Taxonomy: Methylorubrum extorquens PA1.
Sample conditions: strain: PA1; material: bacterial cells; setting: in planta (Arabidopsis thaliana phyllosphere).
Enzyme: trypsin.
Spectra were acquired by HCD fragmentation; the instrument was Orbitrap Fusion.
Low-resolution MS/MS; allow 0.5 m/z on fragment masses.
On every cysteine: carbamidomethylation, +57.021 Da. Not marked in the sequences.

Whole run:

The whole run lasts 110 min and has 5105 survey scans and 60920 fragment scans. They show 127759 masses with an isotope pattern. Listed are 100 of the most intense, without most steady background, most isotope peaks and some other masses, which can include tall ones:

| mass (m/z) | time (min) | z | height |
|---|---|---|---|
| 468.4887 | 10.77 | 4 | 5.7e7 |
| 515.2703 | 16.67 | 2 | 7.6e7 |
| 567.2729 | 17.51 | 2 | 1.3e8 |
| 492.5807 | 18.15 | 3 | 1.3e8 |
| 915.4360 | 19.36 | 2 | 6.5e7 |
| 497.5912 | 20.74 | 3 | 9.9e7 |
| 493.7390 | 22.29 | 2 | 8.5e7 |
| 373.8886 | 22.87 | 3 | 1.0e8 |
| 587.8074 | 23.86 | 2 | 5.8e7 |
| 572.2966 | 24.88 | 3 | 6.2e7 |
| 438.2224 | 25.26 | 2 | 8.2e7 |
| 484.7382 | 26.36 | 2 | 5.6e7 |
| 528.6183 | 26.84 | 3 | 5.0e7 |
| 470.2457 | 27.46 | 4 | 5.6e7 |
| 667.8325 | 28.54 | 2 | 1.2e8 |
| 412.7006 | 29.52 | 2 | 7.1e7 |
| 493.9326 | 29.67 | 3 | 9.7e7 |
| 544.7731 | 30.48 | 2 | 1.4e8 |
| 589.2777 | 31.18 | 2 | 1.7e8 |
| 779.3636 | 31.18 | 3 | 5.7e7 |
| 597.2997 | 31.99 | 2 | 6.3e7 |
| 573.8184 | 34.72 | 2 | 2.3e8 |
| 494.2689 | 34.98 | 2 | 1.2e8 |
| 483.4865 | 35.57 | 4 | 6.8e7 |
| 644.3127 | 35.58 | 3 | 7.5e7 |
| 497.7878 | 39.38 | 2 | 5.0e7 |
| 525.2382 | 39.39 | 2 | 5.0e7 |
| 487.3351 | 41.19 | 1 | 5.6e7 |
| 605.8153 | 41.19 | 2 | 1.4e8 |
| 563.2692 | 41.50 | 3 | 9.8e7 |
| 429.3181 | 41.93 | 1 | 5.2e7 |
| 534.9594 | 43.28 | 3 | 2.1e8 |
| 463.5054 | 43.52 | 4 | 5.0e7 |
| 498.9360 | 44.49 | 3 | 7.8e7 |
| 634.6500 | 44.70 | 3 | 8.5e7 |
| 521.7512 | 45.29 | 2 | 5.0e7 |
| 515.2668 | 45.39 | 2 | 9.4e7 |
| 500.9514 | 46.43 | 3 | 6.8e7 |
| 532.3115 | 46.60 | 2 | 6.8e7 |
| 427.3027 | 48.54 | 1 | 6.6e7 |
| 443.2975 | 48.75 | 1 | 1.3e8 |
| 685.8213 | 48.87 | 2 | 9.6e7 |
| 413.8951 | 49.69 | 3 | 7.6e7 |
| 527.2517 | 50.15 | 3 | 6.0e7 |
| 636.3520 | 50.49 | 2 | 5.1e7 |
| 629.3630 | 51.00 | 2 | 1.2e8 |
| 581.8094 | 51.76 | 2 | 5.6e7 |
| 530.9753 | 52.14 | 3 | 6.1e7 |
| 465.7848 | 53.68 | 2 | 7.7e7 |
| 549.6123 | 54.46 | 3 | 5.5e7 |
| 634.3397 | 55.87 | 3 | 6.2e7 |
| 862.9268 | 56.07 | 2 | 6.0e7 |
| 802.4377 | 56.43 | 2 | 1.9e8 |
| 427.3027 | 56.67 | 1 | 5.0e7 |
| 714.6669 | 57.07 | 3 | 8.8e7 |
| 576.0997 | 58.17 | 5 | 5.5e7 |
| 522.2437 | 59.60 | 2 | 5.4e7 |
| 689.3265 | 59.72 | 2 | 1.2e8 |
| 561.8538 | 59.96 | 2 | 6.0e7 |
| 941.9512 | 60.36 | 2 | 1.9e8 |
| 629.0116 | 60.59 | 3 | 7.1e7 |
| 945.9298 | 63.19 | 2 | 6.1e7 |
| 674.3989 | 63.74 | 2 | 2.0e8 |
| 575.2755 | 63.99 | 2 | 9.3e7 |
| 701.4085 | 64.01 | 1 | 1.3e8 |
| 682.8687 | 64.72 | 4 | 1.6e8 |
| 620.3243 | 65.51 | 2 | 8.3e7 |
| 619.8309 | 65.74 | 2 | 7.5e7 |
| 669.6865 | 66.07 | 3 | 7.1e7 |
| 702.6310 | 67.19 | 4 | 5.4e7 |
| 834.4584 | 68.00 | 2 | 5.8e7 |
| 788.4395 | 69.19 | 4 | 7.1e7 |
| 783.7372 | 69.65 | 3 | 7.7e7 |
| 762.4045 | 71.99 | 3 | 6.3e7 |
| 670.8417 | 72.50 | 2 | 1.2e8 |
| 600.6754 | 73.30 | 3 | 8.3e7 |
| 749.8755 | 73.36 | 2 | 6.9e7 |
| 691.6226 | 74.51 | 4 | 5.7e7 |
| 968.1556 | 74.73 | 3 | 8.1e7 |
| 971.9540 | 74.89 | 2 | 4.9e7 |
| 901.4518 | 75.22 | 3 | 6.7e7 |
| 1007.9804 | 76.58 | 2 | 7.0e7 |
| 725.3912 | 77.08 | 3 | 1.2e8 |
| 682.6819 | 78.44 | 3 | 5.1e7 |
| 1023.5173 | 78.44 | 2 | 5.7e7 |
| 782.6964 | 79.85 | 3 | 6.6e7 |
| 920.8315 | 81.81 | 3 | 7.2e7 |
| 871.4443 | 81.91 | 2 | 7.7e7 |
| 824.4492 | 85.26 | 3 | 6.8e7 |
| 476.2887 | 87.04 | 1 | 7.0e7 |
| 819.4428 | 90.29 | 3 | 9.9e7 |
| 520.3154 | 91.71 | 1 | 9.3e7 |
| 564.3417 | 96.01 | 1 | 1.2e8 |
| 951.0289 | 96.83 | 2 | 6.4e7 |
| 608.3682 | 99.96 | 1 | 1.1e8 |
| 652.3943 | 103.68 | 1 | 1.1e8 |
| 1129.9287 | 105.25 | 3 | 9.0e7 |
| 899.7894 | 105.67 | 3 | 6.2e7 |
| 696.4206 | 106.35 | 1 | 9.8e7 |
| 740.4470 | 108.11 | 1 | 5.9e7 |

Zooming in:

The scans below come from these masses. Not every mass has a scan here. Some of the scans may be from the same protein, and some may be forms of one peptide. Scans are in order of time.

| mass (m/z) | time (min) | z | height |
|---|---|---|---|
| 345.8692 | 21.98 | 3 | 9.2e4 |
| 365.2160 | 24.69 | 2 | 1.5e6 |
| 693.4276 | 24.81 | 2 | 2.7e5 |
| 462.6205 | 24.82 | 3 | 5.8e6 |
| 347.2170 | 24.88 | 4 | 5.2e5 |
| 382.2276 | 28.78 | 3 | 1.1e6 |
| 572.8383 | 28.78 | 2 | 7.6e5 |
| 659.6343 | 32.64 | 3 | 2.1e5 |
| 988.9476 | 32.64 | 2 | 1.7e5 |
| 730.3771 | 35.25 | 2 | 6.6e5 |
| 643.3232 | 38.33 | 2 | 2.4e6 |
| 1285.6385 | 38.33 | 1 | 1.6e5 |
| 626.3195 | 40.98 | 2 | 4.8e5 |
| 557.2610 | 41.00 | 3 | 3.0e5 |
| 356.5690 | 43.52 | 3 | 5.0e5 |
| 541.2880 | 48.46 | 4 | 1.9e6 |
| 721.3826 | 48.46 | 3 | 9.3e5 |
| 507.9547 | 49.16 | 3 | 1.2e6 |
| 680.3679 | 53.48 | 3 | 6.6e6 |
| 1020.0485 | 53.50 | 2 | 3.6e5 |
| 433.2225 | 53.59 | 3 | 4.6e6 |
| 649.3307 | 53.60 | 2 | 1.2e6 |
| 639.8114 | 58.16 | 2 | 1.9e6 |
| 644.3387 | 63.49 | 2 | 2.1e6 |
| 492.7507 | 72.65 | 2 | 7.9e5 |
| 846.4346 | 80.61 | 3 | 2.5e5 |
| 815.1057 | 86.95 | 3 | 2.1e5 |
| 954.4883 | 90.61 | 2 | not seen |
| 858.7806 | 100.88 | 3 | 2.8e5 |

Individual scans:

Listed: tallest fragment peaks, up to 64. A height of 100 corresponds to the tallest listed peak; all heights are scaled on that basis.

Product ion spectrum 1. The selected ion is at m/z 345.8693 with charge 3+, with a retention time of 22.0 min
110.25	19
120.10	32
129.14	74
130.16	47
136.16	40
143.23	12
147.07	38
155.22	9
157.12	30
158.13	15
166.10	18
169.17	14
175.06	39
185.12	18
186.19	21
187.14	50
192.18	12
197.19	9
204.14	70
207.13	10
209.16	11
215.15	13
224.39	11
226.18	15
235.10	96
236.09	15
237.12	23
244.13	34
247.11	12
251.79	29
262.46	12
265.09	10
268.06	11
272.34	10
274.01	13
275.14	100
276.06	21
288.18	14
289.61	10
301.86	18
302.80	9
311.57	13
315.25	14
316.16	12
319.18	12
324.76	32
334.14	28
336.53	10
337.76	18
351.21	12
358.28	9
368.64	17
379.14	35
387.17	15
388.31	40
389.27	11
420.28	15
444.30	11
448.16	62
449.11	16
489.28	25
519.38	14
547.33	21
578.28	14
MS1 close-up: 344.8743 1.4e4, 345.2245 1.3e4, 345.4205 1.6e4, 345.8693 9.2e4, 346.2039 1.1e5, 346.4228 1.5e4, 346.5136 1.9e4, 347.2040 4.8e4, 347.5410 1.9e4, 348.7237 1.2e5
Likeliest peptide: PHVNVTIAGK 0.99
Source protein: Cell division protein ZapA (KEC54_13280, A0A1P8QUE3, Methylorubrum extorquens)
Peak labels: 275.14 (y3+), 235.10 (b2+), 204.14 (y2+), 448.16 (b4+), 388.31 (y4+), 147.07 (y1+), 324.76 (b6++), 334.14 (b3+), 489.28 (y5+), 547.33 (b5+), 449.11 (b4+ iso1), 389.27 (y4+ iso1), 207.13 (a2+)

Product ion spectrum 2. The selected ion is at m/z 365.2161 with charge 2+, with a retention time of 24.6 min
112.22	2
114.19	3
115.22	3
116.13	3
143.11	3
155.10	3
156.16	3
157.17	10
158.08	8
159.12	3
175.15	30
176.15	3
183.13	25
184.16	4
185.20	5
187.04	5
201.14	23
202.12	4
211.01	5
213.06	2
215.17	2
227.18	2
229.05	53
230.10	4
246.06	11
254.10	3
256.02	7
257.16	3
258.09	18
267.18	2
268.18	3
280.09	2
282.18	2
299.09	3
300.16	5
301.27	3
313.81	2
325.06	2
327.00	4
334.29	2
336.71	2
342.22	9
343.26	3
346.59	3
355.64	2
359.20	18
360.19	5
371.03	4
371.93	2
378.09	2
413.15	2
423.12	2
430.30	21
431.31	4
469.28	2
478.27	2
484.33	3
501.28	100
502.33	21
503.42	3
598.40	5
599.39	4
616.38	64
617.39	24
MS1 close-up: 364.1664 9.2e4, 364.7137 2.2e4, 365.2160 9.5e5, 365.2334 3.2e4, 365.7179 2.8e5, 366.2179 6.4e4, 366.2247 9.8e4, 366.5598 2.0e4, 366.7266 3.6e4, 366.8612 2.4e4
Likeliest peptide: LDAAIAR 0.60; or IDAALAR 0.30; or LDAALAR 0.05
Leucine and isoleucine cannot be told apart here.
Source protein: AMP-dependent synthetase and ligase (Mchl_2234, B7KXK7, Methylorubrum extorquens)
Peak labels for the first candidate: 501.28 (y5+), 616.38 (y6+), 229.05 (b2+), 175.15 (y1+), 617.39 (y6+ iso1), 201.14 (a2+), 430.30 (y4+), 502.33 (y5+ iso1), 359.20 (y3+), 246.06 (y2+), 157.17 (y1-H2O+), 342.22 (y3-NH3+), 211.01 (b2-H2O+), 598.40 (y6-H2O+), 360.19 (y3+ iso1), 300.16 (b3+), 431.31 (y4+ iso1)

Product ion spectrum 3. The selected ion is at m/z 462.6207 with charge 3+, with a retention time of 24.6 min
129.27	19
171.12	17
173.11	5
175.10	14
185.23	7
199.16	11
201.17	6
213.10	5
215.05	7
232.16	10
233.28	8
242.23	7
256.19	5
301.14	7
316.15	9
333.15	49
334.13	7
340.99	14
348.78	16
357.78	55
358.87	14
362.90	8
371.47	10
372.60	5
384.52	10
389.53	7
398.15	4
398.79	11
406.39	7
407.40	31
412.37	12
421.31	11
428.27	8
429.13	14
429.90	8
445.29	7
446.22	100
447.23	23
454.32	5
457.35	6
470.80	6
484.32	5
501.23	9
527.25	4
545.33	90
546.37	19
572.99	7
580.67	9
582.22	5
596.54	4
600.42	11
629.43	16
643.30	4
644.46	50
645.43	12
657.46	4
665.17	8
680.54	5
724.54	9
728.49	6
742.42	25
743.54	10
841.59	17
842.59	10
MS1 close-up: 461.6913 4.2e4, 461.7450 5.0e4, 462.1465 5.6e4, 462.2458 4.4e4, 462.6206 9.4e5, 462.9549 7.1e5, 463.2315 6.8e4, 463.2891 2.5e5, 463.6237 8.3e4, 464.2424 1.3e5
Likeliest peptide: IKKGDTVVVLTGR 0.98
Source protein: Large ribosomal subunit protein uL24 (rplX, A9W4S9, Methylorubrum extorquens)
Peak labels: 446.22 (y4+), 545.33 (y5+), 644.46 (y6+), 333.15 (y3+), 742.42 (b7+), 447.23 (y4+ iso1), 546.37 (y5+ iso1), 841.59 (b8+), 175.10 (y1+), 412.37 (b8-H2O++), 645.43 (y6+ iso1), 421.31 (b8++), 232.16 (y2+), 842.59 (b8+ iso1), 316.15 (y3-NH3+), 428.27 (y4-H2O+), 362.90 (b7-H2O++), 572.99 (y11++), 242.23 (b2+), 470.80 (b9++), 643.30 (b6+)

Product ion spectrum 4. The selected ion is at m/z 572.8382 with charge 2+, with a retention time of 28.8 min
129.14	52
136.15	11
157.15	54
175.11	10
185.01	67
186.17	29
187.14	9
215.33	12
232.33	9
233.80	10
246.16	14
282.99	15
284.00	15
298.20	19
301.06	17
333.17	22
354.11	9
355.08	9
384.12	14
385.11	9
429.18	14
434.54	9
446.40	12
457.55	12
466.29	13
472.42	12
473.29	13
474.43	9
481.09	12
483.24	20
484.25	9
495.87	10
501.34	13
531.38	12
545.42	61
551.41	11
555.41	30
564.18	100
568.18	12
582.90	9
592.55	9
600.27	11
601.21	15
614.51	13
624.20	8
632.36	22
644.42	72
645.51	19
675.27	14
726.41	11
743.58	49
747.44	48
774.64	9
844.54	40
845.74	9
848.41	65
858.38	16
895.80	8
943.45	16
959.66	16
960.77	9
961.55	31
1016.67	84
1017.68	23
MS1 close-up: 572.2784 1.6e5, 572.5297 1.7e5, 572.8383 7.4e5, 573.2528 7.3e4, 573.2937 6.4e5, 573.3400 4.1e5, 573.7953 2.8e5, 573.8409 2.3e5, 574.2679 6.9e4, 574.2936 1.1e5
Against scan 3, the neutral mass is about 241.18 Da lighter. Shared peaks include scan 3's y1+, y2+, y3+, y4+, y5+ and y6+. Shifted by that mass: scan 3's b7+ to 501.34 (b5+ here), b8+ to 600.27 (b6+ here).
Likeliest peptide: KGDTVVVLTGR 0.99
Source protein: Large ribosomal subunit protein uL24 (rplX, A9W4S9, Methylorubrum extorquens)
Peak labels: 564.18 (p-H2O++), 1016.67 (y10+), 644.42 (y6+), 545.42 (y5+), 157.15 (y1-H2O+), 743.58 (y7+), 844.54 (y8+), 1017.68 (y10+ iso1), 333.17 (y3+), 483.24 (b5-H2O+), 645.51 (y6+ iso1), 301.06 (b3+), 959.66 (y9+), 384.12 (b4-H2O+), 501.34 (b5+), 446.40 (y4+), 600.27 (b6+), 175.11 (y1+), 845.74 (y8+ iso1), 232.33 (y2+), 960.77 (y9+ iso1)

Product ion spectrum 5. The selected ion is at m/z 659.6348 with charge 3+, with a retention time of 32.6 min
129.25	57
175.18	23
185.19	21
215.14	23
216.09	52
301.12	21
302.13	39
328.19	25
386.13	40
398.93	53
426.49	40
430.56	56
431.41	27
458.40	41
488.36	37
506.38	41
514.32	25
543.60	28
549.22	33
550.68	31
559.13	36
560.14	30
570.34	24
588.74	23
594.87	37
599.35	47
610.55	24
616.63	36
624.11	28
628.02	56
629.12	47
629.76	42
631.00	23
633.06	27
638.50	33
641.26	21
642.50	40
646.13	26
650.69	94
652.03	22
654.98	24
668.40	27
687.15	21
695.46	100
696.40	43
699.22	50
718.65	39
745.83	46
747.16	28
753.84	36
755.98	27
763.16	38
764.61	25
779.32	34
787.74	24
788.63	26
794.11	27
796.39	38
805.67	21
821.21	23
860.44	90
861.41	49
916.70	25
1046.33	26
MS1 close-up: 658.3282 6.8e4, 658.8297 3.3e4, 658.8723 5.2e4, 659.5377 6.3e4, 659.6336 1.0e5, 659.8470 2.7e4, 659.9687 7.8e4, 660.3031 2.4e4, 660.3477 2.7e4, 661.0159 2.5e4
Likeliest peptide: SQTSPSPGFNNPGM(ox)AAQNR 0.90
Source protein: TIM44-like domain-containing protein (KEC54_12730, A0AAX3WLQ0, Methylorubrum extorquens)
Peak labels: 695.46 (y13++), 860.44 (y8+), 216.09 (b2+), 861.41 (y8+ iso1), 763.16 (y7+), 488.36 (y4+), 559.13 (y5+ or b11++), 668.40 (b7-NH3+), 570.34 (b6-H2O+), 787.74 (y15++), 175.18 (y1+)

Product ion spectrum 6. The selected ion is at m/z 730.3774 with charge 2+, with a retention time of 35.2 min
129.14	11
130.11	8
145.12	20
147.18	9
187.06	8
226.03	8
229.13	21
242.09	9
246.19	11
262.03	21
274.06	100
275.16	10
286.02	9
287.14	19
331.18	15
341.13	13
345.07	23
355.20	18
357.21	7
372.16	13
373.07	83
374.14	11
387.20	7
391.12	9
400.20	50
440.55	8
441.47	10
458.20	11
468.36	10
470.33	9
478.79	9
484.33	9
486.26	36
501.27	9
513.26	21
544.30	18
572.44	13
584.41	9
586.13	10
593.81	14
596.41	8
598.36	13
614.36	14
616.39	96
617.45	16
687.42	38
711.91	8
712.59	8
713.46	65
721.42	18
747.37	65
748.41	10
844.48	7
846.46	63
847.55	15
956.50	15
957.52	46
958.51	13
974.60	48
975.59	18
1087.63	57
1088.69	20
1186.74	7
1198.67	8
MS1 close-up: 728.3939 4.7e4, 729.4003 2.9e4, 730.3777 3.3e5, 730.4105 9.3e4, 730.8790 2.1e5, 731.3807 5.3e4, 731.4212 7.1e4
Likeliest peptide: SGEVIQVMPKEDK 0.99
Source protein: Large ribosomal subunit protein uL24 (rplX, A9W4S9, Methylorubrum extorquens)
Peak labels: 274.06 (b3+), 616.39 (y5+), 373.07 (b4+), 747.37 (y6+), 713.46 (b7+), 846.46 (y7+), 1087.63 (y9+), 974.60 (y8+), 957.52 (y8-NH3+), 486.26 (b5+), 262.03 (y2+), 1088.69 (y9+ iso1), 145.12 (b2+), 355.20 (b4-H2O+), 721.42 (p-H2O++), 975.59 (y8+ iso1), 544.30 (y9++), 617.45 (y5+ iso1), 956.50 (y8-H2O+), 847.55 (y7+ iso1), 593.81 (y10++), 614.36 (b6+), 958.51 (y8-NH3+ iso1), 598.36 (y5-H2O+), 246.19 (a3+), 458.20 (a5+), 129.14 (y1-H2O+), 468.36 (b5-H2O+), 748.41 (y6+ iso1), 391.12 (y3+), 147.18 (y1+), 501.27 (y4-H2O+), 596.41 (b6-H2O+), 1198.67 (b11+), 1186.74 (y10+), 844.48 (b8+)

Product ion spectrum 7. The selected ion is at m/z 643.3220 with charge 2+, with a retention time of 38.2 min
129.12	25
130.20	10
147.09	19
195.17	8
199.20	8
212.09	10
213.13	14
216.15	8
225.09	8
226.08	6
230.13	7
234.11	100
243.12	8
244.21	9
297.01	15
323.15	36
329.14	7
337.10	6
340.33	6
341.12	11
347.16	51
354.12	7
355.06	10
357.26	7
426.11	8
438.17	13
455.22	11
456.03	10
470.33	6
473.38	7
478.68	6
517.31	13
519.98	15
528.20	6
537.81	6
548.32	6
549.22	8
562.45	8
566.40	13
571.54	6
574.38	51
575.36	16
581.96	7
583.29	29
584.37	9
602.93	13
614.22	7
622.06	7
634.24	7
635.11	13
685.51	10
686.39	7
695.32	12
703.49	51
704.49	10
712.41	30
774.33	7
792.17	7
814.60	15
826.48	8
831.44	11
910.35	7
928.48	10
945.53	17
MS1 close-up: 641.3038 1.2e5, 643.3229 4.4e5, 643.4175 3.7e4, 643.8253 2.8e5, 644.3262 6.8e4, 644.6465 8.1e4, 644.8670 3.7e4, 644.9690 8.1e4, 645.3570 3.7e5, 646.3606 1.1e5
Likeliest peptide: (pyro)-QTQNQEGGIISK 0.99
Source protein: Large ribosomal subunit protein uL24 (rplX, A9W4S9, Methylorubrum extorquens)
Peak labels: 234.11 (y2+), 574.38 (y6+), 347.16 (y3+), 703.49 (y7+), 323.15 (b3-H2O+), 712.41 (b6+), 583.29 (b5+), 129.12 (y1-H2O+), 147.09 (y1+), 945.53 (y9+), 575.36 (y6+ iso1), 213.13 (b2+), 517.31 (y5+), 438.17 (b4-NH3+), 695.32 (b6-NH3+), 455.22 (b4+), 831.44 (y8+), 341.12 (b3+), 704.49 (y7+ iso1), 928.48 (y9-NH3+), 584.37 (b5+ iso1), 216.15 (y2-H2O+), 826.48 (b8+), 195.17 (b2-H2O+), 473.38 (y9++), 329.14 (y3-H2O+)

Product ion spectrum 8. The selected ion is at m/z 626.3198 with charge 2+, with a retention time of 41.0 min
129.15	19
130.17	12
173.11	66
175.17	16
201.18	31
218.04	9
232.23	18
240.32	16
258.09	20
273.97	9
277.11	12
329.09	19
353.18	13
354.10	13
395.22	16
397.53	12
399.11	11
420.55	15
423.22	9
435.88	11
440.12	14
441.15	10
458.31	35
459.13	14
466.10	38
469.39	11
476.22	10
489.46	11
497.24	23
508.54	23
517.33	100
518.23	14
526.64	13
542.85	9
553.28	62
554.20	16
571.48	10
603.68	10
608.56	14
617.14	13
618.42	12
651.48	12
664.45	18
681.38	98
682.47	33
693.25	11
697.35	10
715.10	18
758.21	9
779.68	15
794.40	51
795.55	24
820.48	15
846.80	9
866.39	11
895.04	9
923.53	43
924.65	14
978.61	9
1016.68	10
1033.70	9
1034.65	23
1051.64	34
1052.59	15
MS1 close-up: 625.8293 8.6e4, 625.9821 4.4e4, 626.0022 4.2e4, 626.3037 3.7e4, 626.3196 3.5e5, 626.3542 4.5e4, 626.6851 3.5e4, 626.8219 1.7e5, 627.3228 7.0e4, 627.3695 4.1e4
Likeliest peptide: SLQEIQSAYGR 0.99
Source protein: TIM44-like domain-containing protein (KEC54_12730, A0AAX3WLQ0, Methylorubrum extorquens)
Peak labels: 517.33 (y9-H2O++), 681.38 (y6+), 173.11 (a2+), 553.28 (y5+), 794.40 (y7+), 923.53 (y8+), 466.10 (y4+), 458.31 (b4+), 1051.64 (y9+), 682.47 (y6+ iso1), 201.18 (b2+), 795.55 (y7+ iso1), 329.09 (b3+), 232.23 (y2+), 175.17 (y1+), 554.20 (y5+ iso1), 395.22 (y3+), 1052.59 (y9+ iso1), 459.13 (b4+ iso1), 924.65 (y8+ iso1), 571.48 (b5+)

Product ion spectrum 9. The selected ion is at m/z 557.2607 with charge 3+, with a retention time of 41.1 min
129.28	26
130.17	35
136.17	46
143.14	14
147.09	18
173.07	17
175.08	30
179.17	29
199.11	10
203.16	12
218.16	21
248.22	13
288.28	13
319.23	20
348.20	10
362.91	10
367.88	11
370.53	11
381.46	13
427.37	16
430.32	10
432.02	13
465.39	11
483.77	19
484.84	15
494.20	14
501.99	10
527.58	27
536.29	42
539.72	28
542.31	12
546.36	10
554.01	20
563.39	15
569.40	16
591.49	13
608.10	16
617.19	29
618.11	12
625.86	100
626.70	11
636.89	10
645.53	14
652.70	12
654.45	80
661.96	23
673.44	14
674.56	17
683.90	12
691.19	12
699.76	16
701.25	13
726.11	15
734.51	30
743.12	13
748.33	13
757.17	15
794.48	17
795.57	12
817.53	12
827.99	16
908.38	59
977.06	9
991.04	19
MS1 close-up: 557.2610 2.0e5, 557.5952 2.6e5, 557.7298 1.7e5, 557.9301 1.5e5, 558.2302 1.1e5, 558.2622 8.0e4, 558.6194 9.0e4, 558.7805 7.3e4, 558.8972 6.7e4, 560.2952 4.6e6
Likeliest peptide: MACGPGEEDHLAALAK 0.90
Source protein: Cell division protein ZapA (KEC54_13280, A0A1P8QUE3, Methylorubrum extorquens)
Peak labels: 625.86 (y12++), 654.45 (y13++), 130.17 (y1-NH3+), 734.51 (y14++), 175.08 (a2+), 218.16 (y2+), 147.09 (y1+), 203.16 (b2+)

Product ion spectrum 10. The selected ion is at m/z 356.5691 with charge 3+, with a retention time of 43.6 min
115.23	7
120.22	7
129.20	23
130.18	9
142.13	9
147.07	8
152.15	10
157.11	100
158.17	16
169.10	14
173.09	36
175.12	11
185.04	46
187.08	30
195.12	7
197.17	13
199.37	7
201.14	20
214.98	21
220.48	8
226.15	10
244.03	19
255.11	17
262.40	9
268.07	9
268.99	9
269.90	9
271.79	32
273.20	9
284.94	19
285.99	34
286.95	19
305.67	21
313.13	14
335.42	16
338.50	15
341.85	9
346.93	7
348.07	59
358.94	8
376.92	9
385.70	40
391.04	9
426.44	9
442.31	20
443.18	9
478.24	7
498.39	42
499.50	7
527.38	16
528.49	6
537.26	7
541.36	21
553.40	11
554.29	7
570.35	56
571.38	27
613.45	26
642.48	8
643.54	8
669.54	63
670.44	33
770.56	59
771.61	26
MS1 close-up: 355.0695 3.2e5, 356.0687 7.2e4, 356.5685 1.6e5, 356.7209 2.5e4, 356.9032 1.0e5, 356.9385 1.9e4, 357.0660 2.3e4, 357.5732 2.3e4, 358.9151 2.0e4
Likeliest peptide: LALTVGRLPK 0.99
Source protein: AMP-dependent synthetase and ligase (Mchl_2234, B7KXK7, Methylorubrum extorquens)
Peak labels: 157.11 (a2+), 669.54 (y6+), 770.56 (y7+), 570.35 (y5+), 185.04 (b2+), 498.39 (b5+), 385.70 (y7++), 285.99 (y5++), 670.44 (y6+ iso1), 571.38 (y5+ iso1), 771.61 (y7+ iso1), 129.20 (y1-H2O+), 442.31 (y8++), 244.03 (y2+), 335.42 (y6++), 226.15 (y2-H2O+), 147.07 (y1+), 537.26 (b6-H2O+), 499.50 (b5+ iso1)

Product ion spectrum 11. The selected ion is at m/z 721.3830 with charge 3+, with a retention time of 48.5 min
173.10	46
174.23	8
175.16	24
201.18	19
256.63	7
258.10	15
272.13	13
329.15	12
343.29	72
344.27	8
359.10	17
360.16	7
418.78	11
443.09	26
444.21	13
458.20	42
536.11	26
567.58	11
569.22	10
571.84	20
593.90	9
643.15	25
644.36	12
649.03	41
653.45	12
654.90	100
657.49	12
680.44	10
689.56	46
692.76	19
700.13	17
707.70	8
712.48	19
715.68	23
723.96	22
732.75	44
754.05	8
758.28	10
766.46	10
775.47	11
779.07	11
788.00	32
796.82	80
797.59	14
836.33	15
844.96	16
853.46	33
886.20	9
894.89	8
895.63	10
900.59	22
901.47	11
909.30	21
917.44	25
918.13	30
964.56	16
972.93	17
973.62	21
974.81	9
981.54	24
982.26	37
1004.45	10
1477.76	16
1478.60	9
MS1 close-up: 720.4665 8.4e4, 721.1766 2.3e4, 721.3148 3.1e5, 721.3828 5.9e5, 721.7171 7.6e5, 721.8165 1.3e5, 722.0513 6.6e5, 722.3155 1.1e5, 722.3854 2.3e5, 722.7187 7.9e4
Relative to scan 8, the neutral mass is about 910.50 Da heavier. Shared peaks include scan 8's b2+, b3+, b4+ and y1+.
Likeliest peptide: SLQEIQSAYGREDVAALRR 0.99
Source protein: TIM44-like domain-containing protein (KEC54_12730, A0AAX3WLQ0, Methylorubrum extorquens)
Peak labels: 654.90 (y17+++), 796.82 (y14++), 343.29 (y6++), 173.10 (a2+), 732.75 (y13++), 458.20 (b4+), 853.46 (y15++), 917.44 (y16++), 981.54 (y17++), 175.16 (y1+), 715.68 (p-H2O+++), 571.84 (y10++), 201.18 (b2+), 692.76 (y18+++), 1477.76 (b13+), 258.10 (y4++), 329.15 (b3+), 653.45 (y11++), 569.22 (y15+++ or y5-NH3+), 1478.60 (b13+ iso1)

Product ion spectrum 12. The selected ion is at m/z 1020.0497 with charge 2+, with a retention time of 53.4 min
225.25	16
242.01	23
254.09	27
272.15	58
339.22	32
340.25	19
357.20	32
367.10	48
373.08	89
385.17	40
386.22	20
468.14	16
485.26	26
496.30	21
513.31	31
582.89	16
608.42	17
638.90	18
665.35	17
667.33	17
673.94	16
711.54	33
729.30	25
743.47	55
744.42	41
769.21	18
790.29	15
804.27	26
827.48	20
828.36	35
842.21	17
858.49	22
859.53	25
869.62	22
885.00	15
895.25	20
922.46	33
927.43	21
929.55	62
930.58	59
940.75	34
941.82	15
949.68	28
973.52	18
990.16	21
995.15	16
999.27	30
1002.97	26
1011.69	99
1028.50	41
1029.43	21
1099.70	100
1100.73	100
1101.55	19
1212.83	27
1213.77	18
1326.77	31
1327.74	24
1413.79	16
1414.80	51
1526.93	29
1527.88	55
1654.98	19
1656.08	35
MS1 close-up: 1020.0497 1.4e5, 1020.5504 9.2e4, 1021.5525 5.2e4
Likeliest peptide: EAAIQLSNIAVADANGKPTR 0.99
Source protein: Large ribosomal subunit protein uL24 (rplX, A9W4S9, Methylorubrum extorquens)
Peak labels: 1099.70 (y11+), 373.08 (y3+), 929.55 (y9+), 272.15 (b3+), 743.47 (y7+), 1028.50 (y10+), 385.17 (b4+), 828.36 (y16++), 940.75 (b9+), 922.46 (b9-H2O+), 1326.77 (y13+), 513.31 (b5+), 1526.93 (y15+), 254.09 (b3-H2O+), 1212.83 (y12+), 485.26 (a5+), 1327.74 (y13+ iso1), 858.49 (y8+), 496.30 (b5-NH3+), 1029.43 (y10+ iso1), 827.48 (b8+), 1654.98 (y16+), 1213.77 (y12+ iso1), 608.42 (b6-H2O+), 1413.79 (y14+), 941.82 (b9+ iso1)

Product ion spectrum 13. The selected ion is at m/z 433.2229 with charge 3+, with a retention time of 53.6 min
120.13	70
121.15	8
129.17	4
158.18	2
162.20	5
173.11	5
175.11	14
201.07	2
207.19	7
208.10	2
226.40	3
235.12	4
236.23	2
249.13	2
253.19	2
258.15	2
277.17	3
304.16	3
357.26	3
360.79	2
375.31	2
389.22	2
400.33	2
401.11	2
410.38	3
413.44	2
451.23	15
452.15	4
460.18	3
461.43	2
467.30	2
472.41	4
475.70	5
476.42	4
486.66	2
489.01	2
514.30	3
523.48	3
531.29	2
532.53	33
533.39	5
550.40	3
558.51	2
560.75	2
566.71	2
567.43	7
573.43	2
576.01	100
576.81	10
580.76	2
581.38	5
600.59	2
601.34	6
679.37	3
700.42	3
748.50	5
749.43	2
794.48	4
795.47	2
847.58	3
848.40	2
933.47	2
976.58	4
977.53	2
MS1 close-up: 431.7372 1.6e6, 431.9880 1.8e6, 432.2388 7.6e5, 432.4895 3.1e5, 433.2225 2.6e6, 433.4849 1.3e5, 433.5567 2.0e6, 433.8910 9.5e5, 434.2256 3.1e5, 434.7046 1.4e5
Likeliest peptide: FSLRDEVFER 0.99
Source protein: TIM44-like domain-containing protein (KEC54_12730, A0AAX3WLQ0, Methylorubrum extorquens)
Peak labels: 576.01 (y9++), 120.13 (imm. F), 532.53 (y8++), 451.23 (y3+), 175.11 (y1+), 207.19 (a2+), 601.34 (b5-H2O+), 475.70 (y7++), 748.50 (b6+), 452.15 (y3+ iso1), 794.48 (y6+), 235.12 (b2+), 304.16 (y2+), 550.40 (y4+), 679.37 (y5+), 933.47 (y7-NH3+), 795.47 (y6+ iso1), 749.43 (b6+ iso1)

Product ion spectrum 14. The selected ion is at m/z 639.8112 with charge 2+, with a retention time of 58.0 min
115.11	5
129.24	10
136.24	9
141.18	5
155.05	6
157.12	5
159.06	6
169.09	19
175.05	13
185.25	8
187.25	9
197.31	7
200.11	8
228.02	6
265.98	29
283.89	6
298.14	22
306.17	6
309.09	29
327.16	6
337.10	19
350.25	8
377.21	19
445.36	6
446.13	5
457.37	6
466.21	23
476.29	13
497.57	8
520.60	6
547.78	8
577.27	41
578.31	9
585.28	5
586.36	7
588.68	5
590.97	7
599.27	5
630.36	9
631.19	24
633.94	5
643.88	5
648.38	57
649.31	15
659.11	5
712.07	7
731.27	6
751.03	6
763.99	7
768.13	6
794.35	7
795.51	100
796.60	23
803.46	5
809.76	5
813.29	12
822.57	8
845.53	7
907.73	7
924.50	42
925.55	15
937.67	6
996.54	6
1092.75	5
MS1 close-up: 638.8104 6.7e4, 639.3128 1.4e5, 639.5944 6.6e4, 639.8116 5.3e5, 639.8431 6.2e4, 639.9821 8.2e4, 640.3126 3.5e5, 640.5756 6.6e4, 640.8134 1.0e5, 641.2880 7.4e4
Likeliest peptide: EGPAEFATVAMR 0.99
Source protein: TIM44-like domain-containing protein (KEC54_12730, A0AAX3WLQ0, Methylorubrum extorquens)
Peak labels: 795.51 (y7+), 648.38 (y6+), 924.50 (y8+), 577.27 (y5+), 265.98 (b3-H2O+), 466.21 (b5-H2O+), 796.60 (y7+ iso1), 377.21 (y3+), 337.10 (b4-H2O+), 169.09 (b2-H2O+), 649.31 (y6+ iso1), 925.55 (y8+ iso1), 175.05 (y1+), 476.29 (y4+), 630.36 (y6-H2O+), 187.25 (b2+), 578.31 (y5+ iso1), 159.06 (a2+), 327.16 (a4+), 306.17 (y2+), 157.12 (y1-H2O+), 1092.75 (y10+), 803.46 (b8+)

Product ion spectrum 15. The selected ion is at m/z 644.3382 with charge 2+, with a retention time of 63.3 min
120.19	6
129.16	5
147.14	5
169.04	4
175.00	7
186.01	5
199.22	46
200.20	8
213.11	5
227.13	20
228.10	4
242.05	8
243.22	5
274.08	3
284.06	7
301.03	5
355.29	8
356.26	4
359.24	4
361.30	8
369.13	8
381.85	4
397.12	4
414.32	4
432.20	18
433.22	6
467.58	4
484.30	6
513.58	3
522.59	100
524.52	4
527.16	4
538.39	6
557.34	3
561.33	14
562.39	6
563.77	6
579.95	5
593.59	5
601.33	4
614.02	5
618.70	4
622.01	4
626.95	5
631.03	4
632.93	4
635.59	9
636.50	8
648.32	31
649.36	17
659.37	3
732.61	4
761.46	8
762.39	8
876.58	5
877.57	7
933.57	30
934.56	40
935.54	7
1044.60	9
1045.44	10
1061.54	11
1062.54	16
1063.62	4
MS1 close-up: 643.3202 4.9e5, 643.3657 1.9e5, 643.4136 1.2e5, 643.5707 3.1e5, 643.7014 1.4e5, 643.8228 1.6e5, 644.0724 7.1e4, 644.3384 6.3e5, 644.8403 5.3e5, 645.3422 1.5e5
Likeliest peptide: LLQGDLSEAWR 0.99
Source protein: TIM44-like domain-containing protein (KEC54_12730, A0AAX3WLQ0, Methylorubrum extorquens)
Peak labels: 522.59 (y9-H2O++), 199.22 (a2+), 648.32 (y5+), 933.57 (y8+), 227.13 (b2+), 432.20 (y3+), 649.36 (y5+ iso1), 561.33 (y4+), 1061.54 (y9+), 635.59 (p-H2O++), 1044.60 (y9-NH3+), 761.46 (y6+), 361.30 (y2+), 355.29 (b3+), 433.22 (y3+ iso1), 562.39 (y4+ iso1), 876.58 (y7+), 414.32 (y3-H2O+)

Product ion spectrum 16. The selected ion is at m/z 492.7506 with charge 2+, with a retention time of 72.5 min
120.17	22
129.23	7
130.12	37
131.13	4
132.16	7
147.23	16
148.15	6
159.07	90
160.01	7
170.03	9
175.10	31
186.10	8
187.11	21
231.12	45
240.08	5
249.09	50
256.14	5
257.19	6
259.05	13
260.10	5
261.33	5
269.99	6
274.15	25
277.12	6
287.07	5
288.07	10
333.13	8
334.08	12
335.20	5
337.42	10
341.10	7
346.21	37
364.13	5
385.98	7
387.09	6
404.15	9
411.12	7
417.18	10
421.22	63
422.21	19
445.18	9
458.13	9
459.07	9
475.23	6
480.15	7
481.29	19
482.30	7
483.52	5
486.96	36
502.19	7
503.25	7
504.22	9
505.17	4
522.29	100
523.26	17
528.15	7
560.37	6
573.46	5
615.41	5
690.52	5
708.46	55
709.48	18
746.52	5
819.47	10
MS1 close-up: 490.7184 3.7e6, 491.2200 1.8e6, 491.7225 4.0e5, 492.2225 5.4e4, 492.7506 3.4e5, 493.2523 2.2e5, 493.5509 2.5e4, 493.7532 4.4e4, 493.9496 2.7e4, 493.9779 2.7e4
Likeliest peptide: EFWTFVR 0.99
Source protein: TIM44-like domain-containing protein (KEC54_12730, A0AAX3WLQ0, Methylorubrum extorquens)
Peak labels: 522.29 (y4+), 159.07 (imm. W), 421.22 (y3+), 708.46 (y5+), 249.09 (a2+), 175.10 (y1+), 274.15 (y2+), 120.17 (imm. F), 422.21 (y3+ iso1), 709.48 (y5+ iso1), 523.26 (y4+ iso1), 259.05 (b2-H2O+), 445.18 (b3-H2O+), 504.22 (y4-H2O+), 404.15 (y3-NH3+), 257.19 (y2-NH3+), 277.12 (b2+), 256.14 (y2-H2O+)

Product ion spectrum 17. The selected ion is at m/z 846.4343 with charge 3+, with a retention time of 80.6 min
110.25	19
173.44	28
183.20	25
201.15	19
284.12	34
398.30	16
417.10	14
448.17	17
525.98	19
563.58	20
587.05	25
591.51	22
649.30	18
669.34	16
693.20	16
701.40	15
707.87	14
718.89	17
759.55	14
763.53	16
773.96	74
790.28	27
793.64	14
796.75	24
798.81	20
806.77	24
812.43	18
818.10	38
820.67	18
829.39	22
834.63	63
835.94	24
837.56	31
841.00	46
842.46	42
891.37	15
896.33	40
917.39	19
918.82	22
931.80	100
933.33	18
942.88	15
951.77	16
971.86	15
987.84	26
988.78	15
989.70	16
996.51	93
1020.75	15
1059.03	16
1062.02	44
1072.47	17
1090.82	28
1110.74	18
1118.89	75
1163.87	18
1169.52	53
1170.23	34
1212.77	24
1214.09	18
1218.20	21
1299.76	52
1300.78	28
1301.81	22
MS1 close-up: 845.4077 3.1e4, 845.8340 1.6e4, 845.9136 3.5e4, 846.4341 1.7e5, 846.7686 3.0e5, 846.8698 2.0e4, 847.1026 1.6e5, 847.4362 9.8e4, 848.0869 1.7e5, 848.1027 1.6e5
Likeliest peptide: LSTGGMEAVLAAHPDVAECAVIGIR 0.99
Source protein: AMP-dependent synthetase and ligase (Mchl_2234, B7KXK7, Methylorubrum extorquens)
Peak labels: 931.80 (y18++), 996.51 (y19++), 1118.89 (y22++), 1169.52 (y23++), 1299.76 (y12+), 1062.02 (y20++), 896.33 (y17++), 284.12 (b3-H2O+), 837.56 (y16-H2O++), 1300.78 (y12+ iso1), 790.28 (y15++), 183.20 (b2-H2O+), 1212.77 (y24++), 201.15 (b2+), 917.39 (y8+), 110.25 (imm. H), 718.89 (y13++)

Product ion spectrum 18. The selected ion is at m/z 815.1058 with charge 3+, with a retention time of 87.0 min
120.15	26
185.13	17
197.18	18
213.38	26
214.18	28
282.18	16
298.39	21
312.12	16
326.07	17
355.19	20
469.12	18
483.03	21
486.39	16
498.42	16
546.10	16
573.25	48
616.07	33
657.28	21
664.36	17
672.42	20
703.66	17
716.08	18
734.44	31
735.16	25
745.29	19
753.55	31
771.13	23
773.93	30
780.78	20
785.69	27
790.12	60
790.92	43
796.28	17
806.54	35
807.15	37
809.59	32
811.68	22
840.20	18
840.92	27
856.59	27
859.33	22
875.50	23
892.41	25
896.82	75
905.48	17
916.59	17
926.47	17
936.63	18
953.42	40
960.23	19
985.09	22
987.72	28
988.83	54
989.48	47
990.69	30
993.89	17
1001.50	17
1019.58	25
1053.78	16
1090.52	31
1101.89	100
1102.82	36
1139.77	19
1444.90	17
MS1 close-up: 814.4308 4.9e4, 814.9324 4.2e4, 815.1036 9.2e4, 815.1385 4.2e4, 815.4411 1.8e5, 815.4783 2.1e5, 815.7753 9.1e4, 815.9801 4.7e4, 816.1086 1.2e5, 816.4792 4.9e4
Likeliest peptide: unidentified

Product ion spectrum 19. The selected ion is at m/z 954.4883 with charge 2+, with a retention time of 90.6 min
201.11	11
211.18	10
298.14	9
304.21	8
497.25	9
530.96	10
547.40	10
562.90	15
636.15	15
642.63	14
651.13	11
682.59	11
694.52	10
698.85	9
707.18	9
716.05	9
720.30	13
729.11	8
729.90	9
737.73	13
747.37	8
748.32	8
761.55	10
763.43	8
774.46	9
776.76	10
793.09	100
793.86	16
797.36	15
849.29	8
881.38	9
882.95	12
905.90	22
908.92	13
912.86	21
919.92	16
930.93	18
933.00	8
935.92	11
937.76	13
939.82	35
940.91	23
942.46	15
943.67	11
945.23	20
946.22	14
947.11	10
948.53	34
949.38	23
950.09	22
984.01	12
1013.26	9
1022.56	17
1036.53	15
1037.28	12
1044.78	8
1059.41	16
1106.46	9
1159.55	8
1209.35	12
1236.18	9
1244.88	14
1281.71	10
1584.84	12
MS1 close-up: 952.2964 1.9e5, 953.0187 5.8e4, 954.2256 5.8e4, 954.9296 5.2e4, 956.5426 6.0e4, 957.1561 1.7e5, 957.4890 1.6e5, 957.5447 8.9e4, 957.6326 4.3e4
Likeliest peptide: LPLPPGCLPTLWGSDER 0.90
Source protein: AMP-dependent synthetase and ligase (Mchl_2234, B7KXK7, Methylorubrum extorquens)
Peak labels: 793.09 (y14++), 1584.84 (y14+), 211.18 (b2+), 530.96 (y9++), 547.40 (a6+), 304.21 (y2+), 849.29 (y15++), 1159.55 (b11+)

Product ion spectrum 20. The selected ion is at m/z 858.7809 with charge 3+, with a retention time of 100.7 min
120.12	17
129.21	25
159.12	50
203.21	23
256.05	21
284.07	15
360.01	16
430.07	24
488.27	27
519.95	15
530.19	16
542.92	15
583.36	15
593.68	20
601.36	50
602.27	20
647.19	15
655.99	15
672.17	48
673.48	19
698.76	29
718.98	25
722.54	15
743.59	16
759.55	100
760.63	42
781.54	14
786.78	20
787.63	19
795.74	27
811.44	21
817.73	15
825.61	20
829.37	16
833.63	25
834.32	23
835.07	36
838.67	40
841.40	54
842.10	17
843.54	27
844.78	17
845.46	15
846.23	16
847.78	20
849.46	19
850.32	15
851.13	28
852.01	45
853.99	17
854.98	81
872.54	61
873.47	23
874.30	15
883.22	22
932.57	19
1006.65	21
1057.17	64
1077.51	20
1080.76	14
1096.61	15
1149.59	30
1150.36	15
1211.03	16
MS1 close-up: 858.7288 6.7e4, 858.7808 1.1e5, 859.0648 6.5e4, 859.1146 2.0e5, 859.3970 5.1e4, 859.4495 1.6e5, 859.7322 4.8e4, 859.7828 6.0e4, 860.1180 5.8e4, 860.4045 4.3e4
Likeliest peptide: EFWTFVREPGGPWLLSAIQQGR 0.90
Source protein: TIM44-like domain-containing protein (KEC54_12730, A0AAX3WLQ0, Methylorubrum extorquens)
Peak labels: 759.55 (y7+), 872.54 (y8+), 601.36 (y5+), 159.12 (imm. W), 852.01 (b14++), 760.63 (y7+ iso1), 1149.59 (y20++), 488.27 (y4+), 873.47 (y8+ iso1), 883.22 (y16++), 602.27 (y5+ iso1), 1077.51 (b8-H2O+), 932.57 (y17++), 120.12 (imm. F), 583.36 (y5-H2O+)

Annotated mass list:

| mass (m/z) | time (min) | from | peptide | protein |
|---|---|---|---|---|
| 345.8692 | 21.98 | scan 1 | PHVNVTIAGK | Cell division protein ZapA (A0A1P8QUE3) |
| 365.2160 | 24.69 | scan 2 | LDAAIAR (I or L uncertain) | AMP-dependent synthetase and ligase (B7KXK7) |
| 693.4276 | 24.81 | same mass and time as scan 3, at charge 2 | IKKGDTVVVLTGR | rplX |
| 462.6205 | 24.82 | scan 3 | IKKGDTVVVLTGR | rplX |
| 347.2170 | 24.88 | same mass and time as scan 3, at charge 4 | IKKGDTVVVLTGR | rplX |
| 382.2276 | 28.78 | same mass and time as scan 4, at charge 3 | KGDTVVVLTGR | rplX |
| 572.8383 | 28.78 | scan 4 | KGDTVVVLTGR | rplX |
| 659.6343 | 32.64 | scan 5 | SQTSPSPGFNNPGM(ox)AAQNR | TIM44-like domain-containing protein (A0AAX3WLQ0) |
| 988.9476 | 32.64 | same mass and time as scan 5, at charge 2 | SQTSPSPGFNNPGM(ox)AAQNR | TIM44-like domain-containing protein (A0AAX3WLQ0) |
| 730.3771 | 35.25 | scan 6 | SGEVIQVMPKEDK | rplX |
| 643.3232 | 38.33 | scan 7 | (pyro)-QTQNQEGGIISK | rplX |
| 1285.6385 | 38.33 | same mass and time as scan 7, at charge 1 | (pyro)-QTQNQEGGIISK | rplX |
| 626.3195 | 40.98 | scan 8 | SLQEIQSAYGR | TIM44-like domain-containing protein (A0AAX3WLQ0) |
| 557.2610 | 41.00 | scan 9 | MACGPGEEDHLAALAK | Cell division protein ZapA (A0A1P8QUE3) |
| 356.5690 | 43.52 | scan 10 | LALTVGRLPK | AMP-dependent synthetase and ligase (B7KXK7) |
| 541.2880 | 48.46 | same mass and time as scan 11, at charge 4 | SLQEIQSAYGREDVAALRR | TIM44-like domain-containing protein (A0AAX3WLQ0) |
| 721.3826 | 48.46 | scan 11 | SLQEIQSAYGREDVAALRR | TIM44-like domain-containing protein (A0AAX3WLQ0) |
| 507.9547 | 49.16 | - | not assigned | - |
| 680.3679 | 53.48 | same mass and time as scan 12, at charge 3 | EAAIQLSNIAVADANGKPTR | rplX |
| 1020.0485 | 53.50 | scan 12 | EAAIQLSNIAVADANGKPTR | rplX |
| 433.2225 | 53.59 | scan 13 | FSLRDEVFER | TIM44-like domain-containing protein (A0AAX3WLQ0) |
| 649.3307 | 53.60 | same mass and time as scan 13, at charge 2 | FSLRDEVFER | TIM44-like domain-containing protein (A0AAX3WLQ0) |
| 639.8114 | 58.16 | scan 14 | EGPAEFATVAMR | TIM44-like domain-containing protein (A0AAX3WLQ0) |
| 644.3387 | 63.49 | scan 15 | LLQGDLSEAWR | TIM44-like domain-containing protein (A0AAX3WLQ0) |
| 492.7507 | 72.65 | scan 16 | EFWTFVR | TIM44-like domain-containing protein (A0AAX3WLQ0) |
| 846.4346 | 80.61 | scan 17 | LSTGGMEAVLAAHPDVAECAVIGIR | AMP-dependent synthetase and ligase (B7KXK7) |
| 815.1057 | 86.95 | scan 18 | not assigned | - |
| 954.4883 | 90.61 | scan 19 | LPLPPGCLPTLWGSDER | AMP-dependent synthetase and ligase (B7KXK7) |
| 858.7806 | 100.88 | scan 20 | EFWTFVREPGGPWLLSAIQQGR | TIM44-like domain-containing protein (A0AAX3WLQ0) |

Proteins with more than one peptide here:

- Scans 1 and 9: 2 peptides of Cell division protein ZapA (KEC54_13280, A0A1P8QUE3, Methylorubrum extorquens). These scans cover residues 2-11 and 15-30 of its 123 residues.
- Scans 2, 10, 17 and 19: 4 peptides of AMP-dependent synthetase and ligase (Mchl_2234, B7KXK7, Methylorubrum extorquens). These scans cover residues 189-195, 459-475, 519-543 and 588-597 of its 643 residues.
- Scans 3, 4, 6, 7 and 12: 5 peptides of Large ribosomal subunit protein uL24 (rplX, A9W4S9, Methylorubrum extorquens). These scans cover residues 5-17, 22-34 and 49-80 of its 104 residues.
- Scans 5, 8, 11, 13, 14, 15, 16 and 20: 8 peptides of TIM44-like domain-containing protein (KEC54_12730, A0AAX3WLQ0, Methylorubrum extorquens). These scans cover residues 65-83, 202-220, 251-283 and 298-319 of its 319 residues.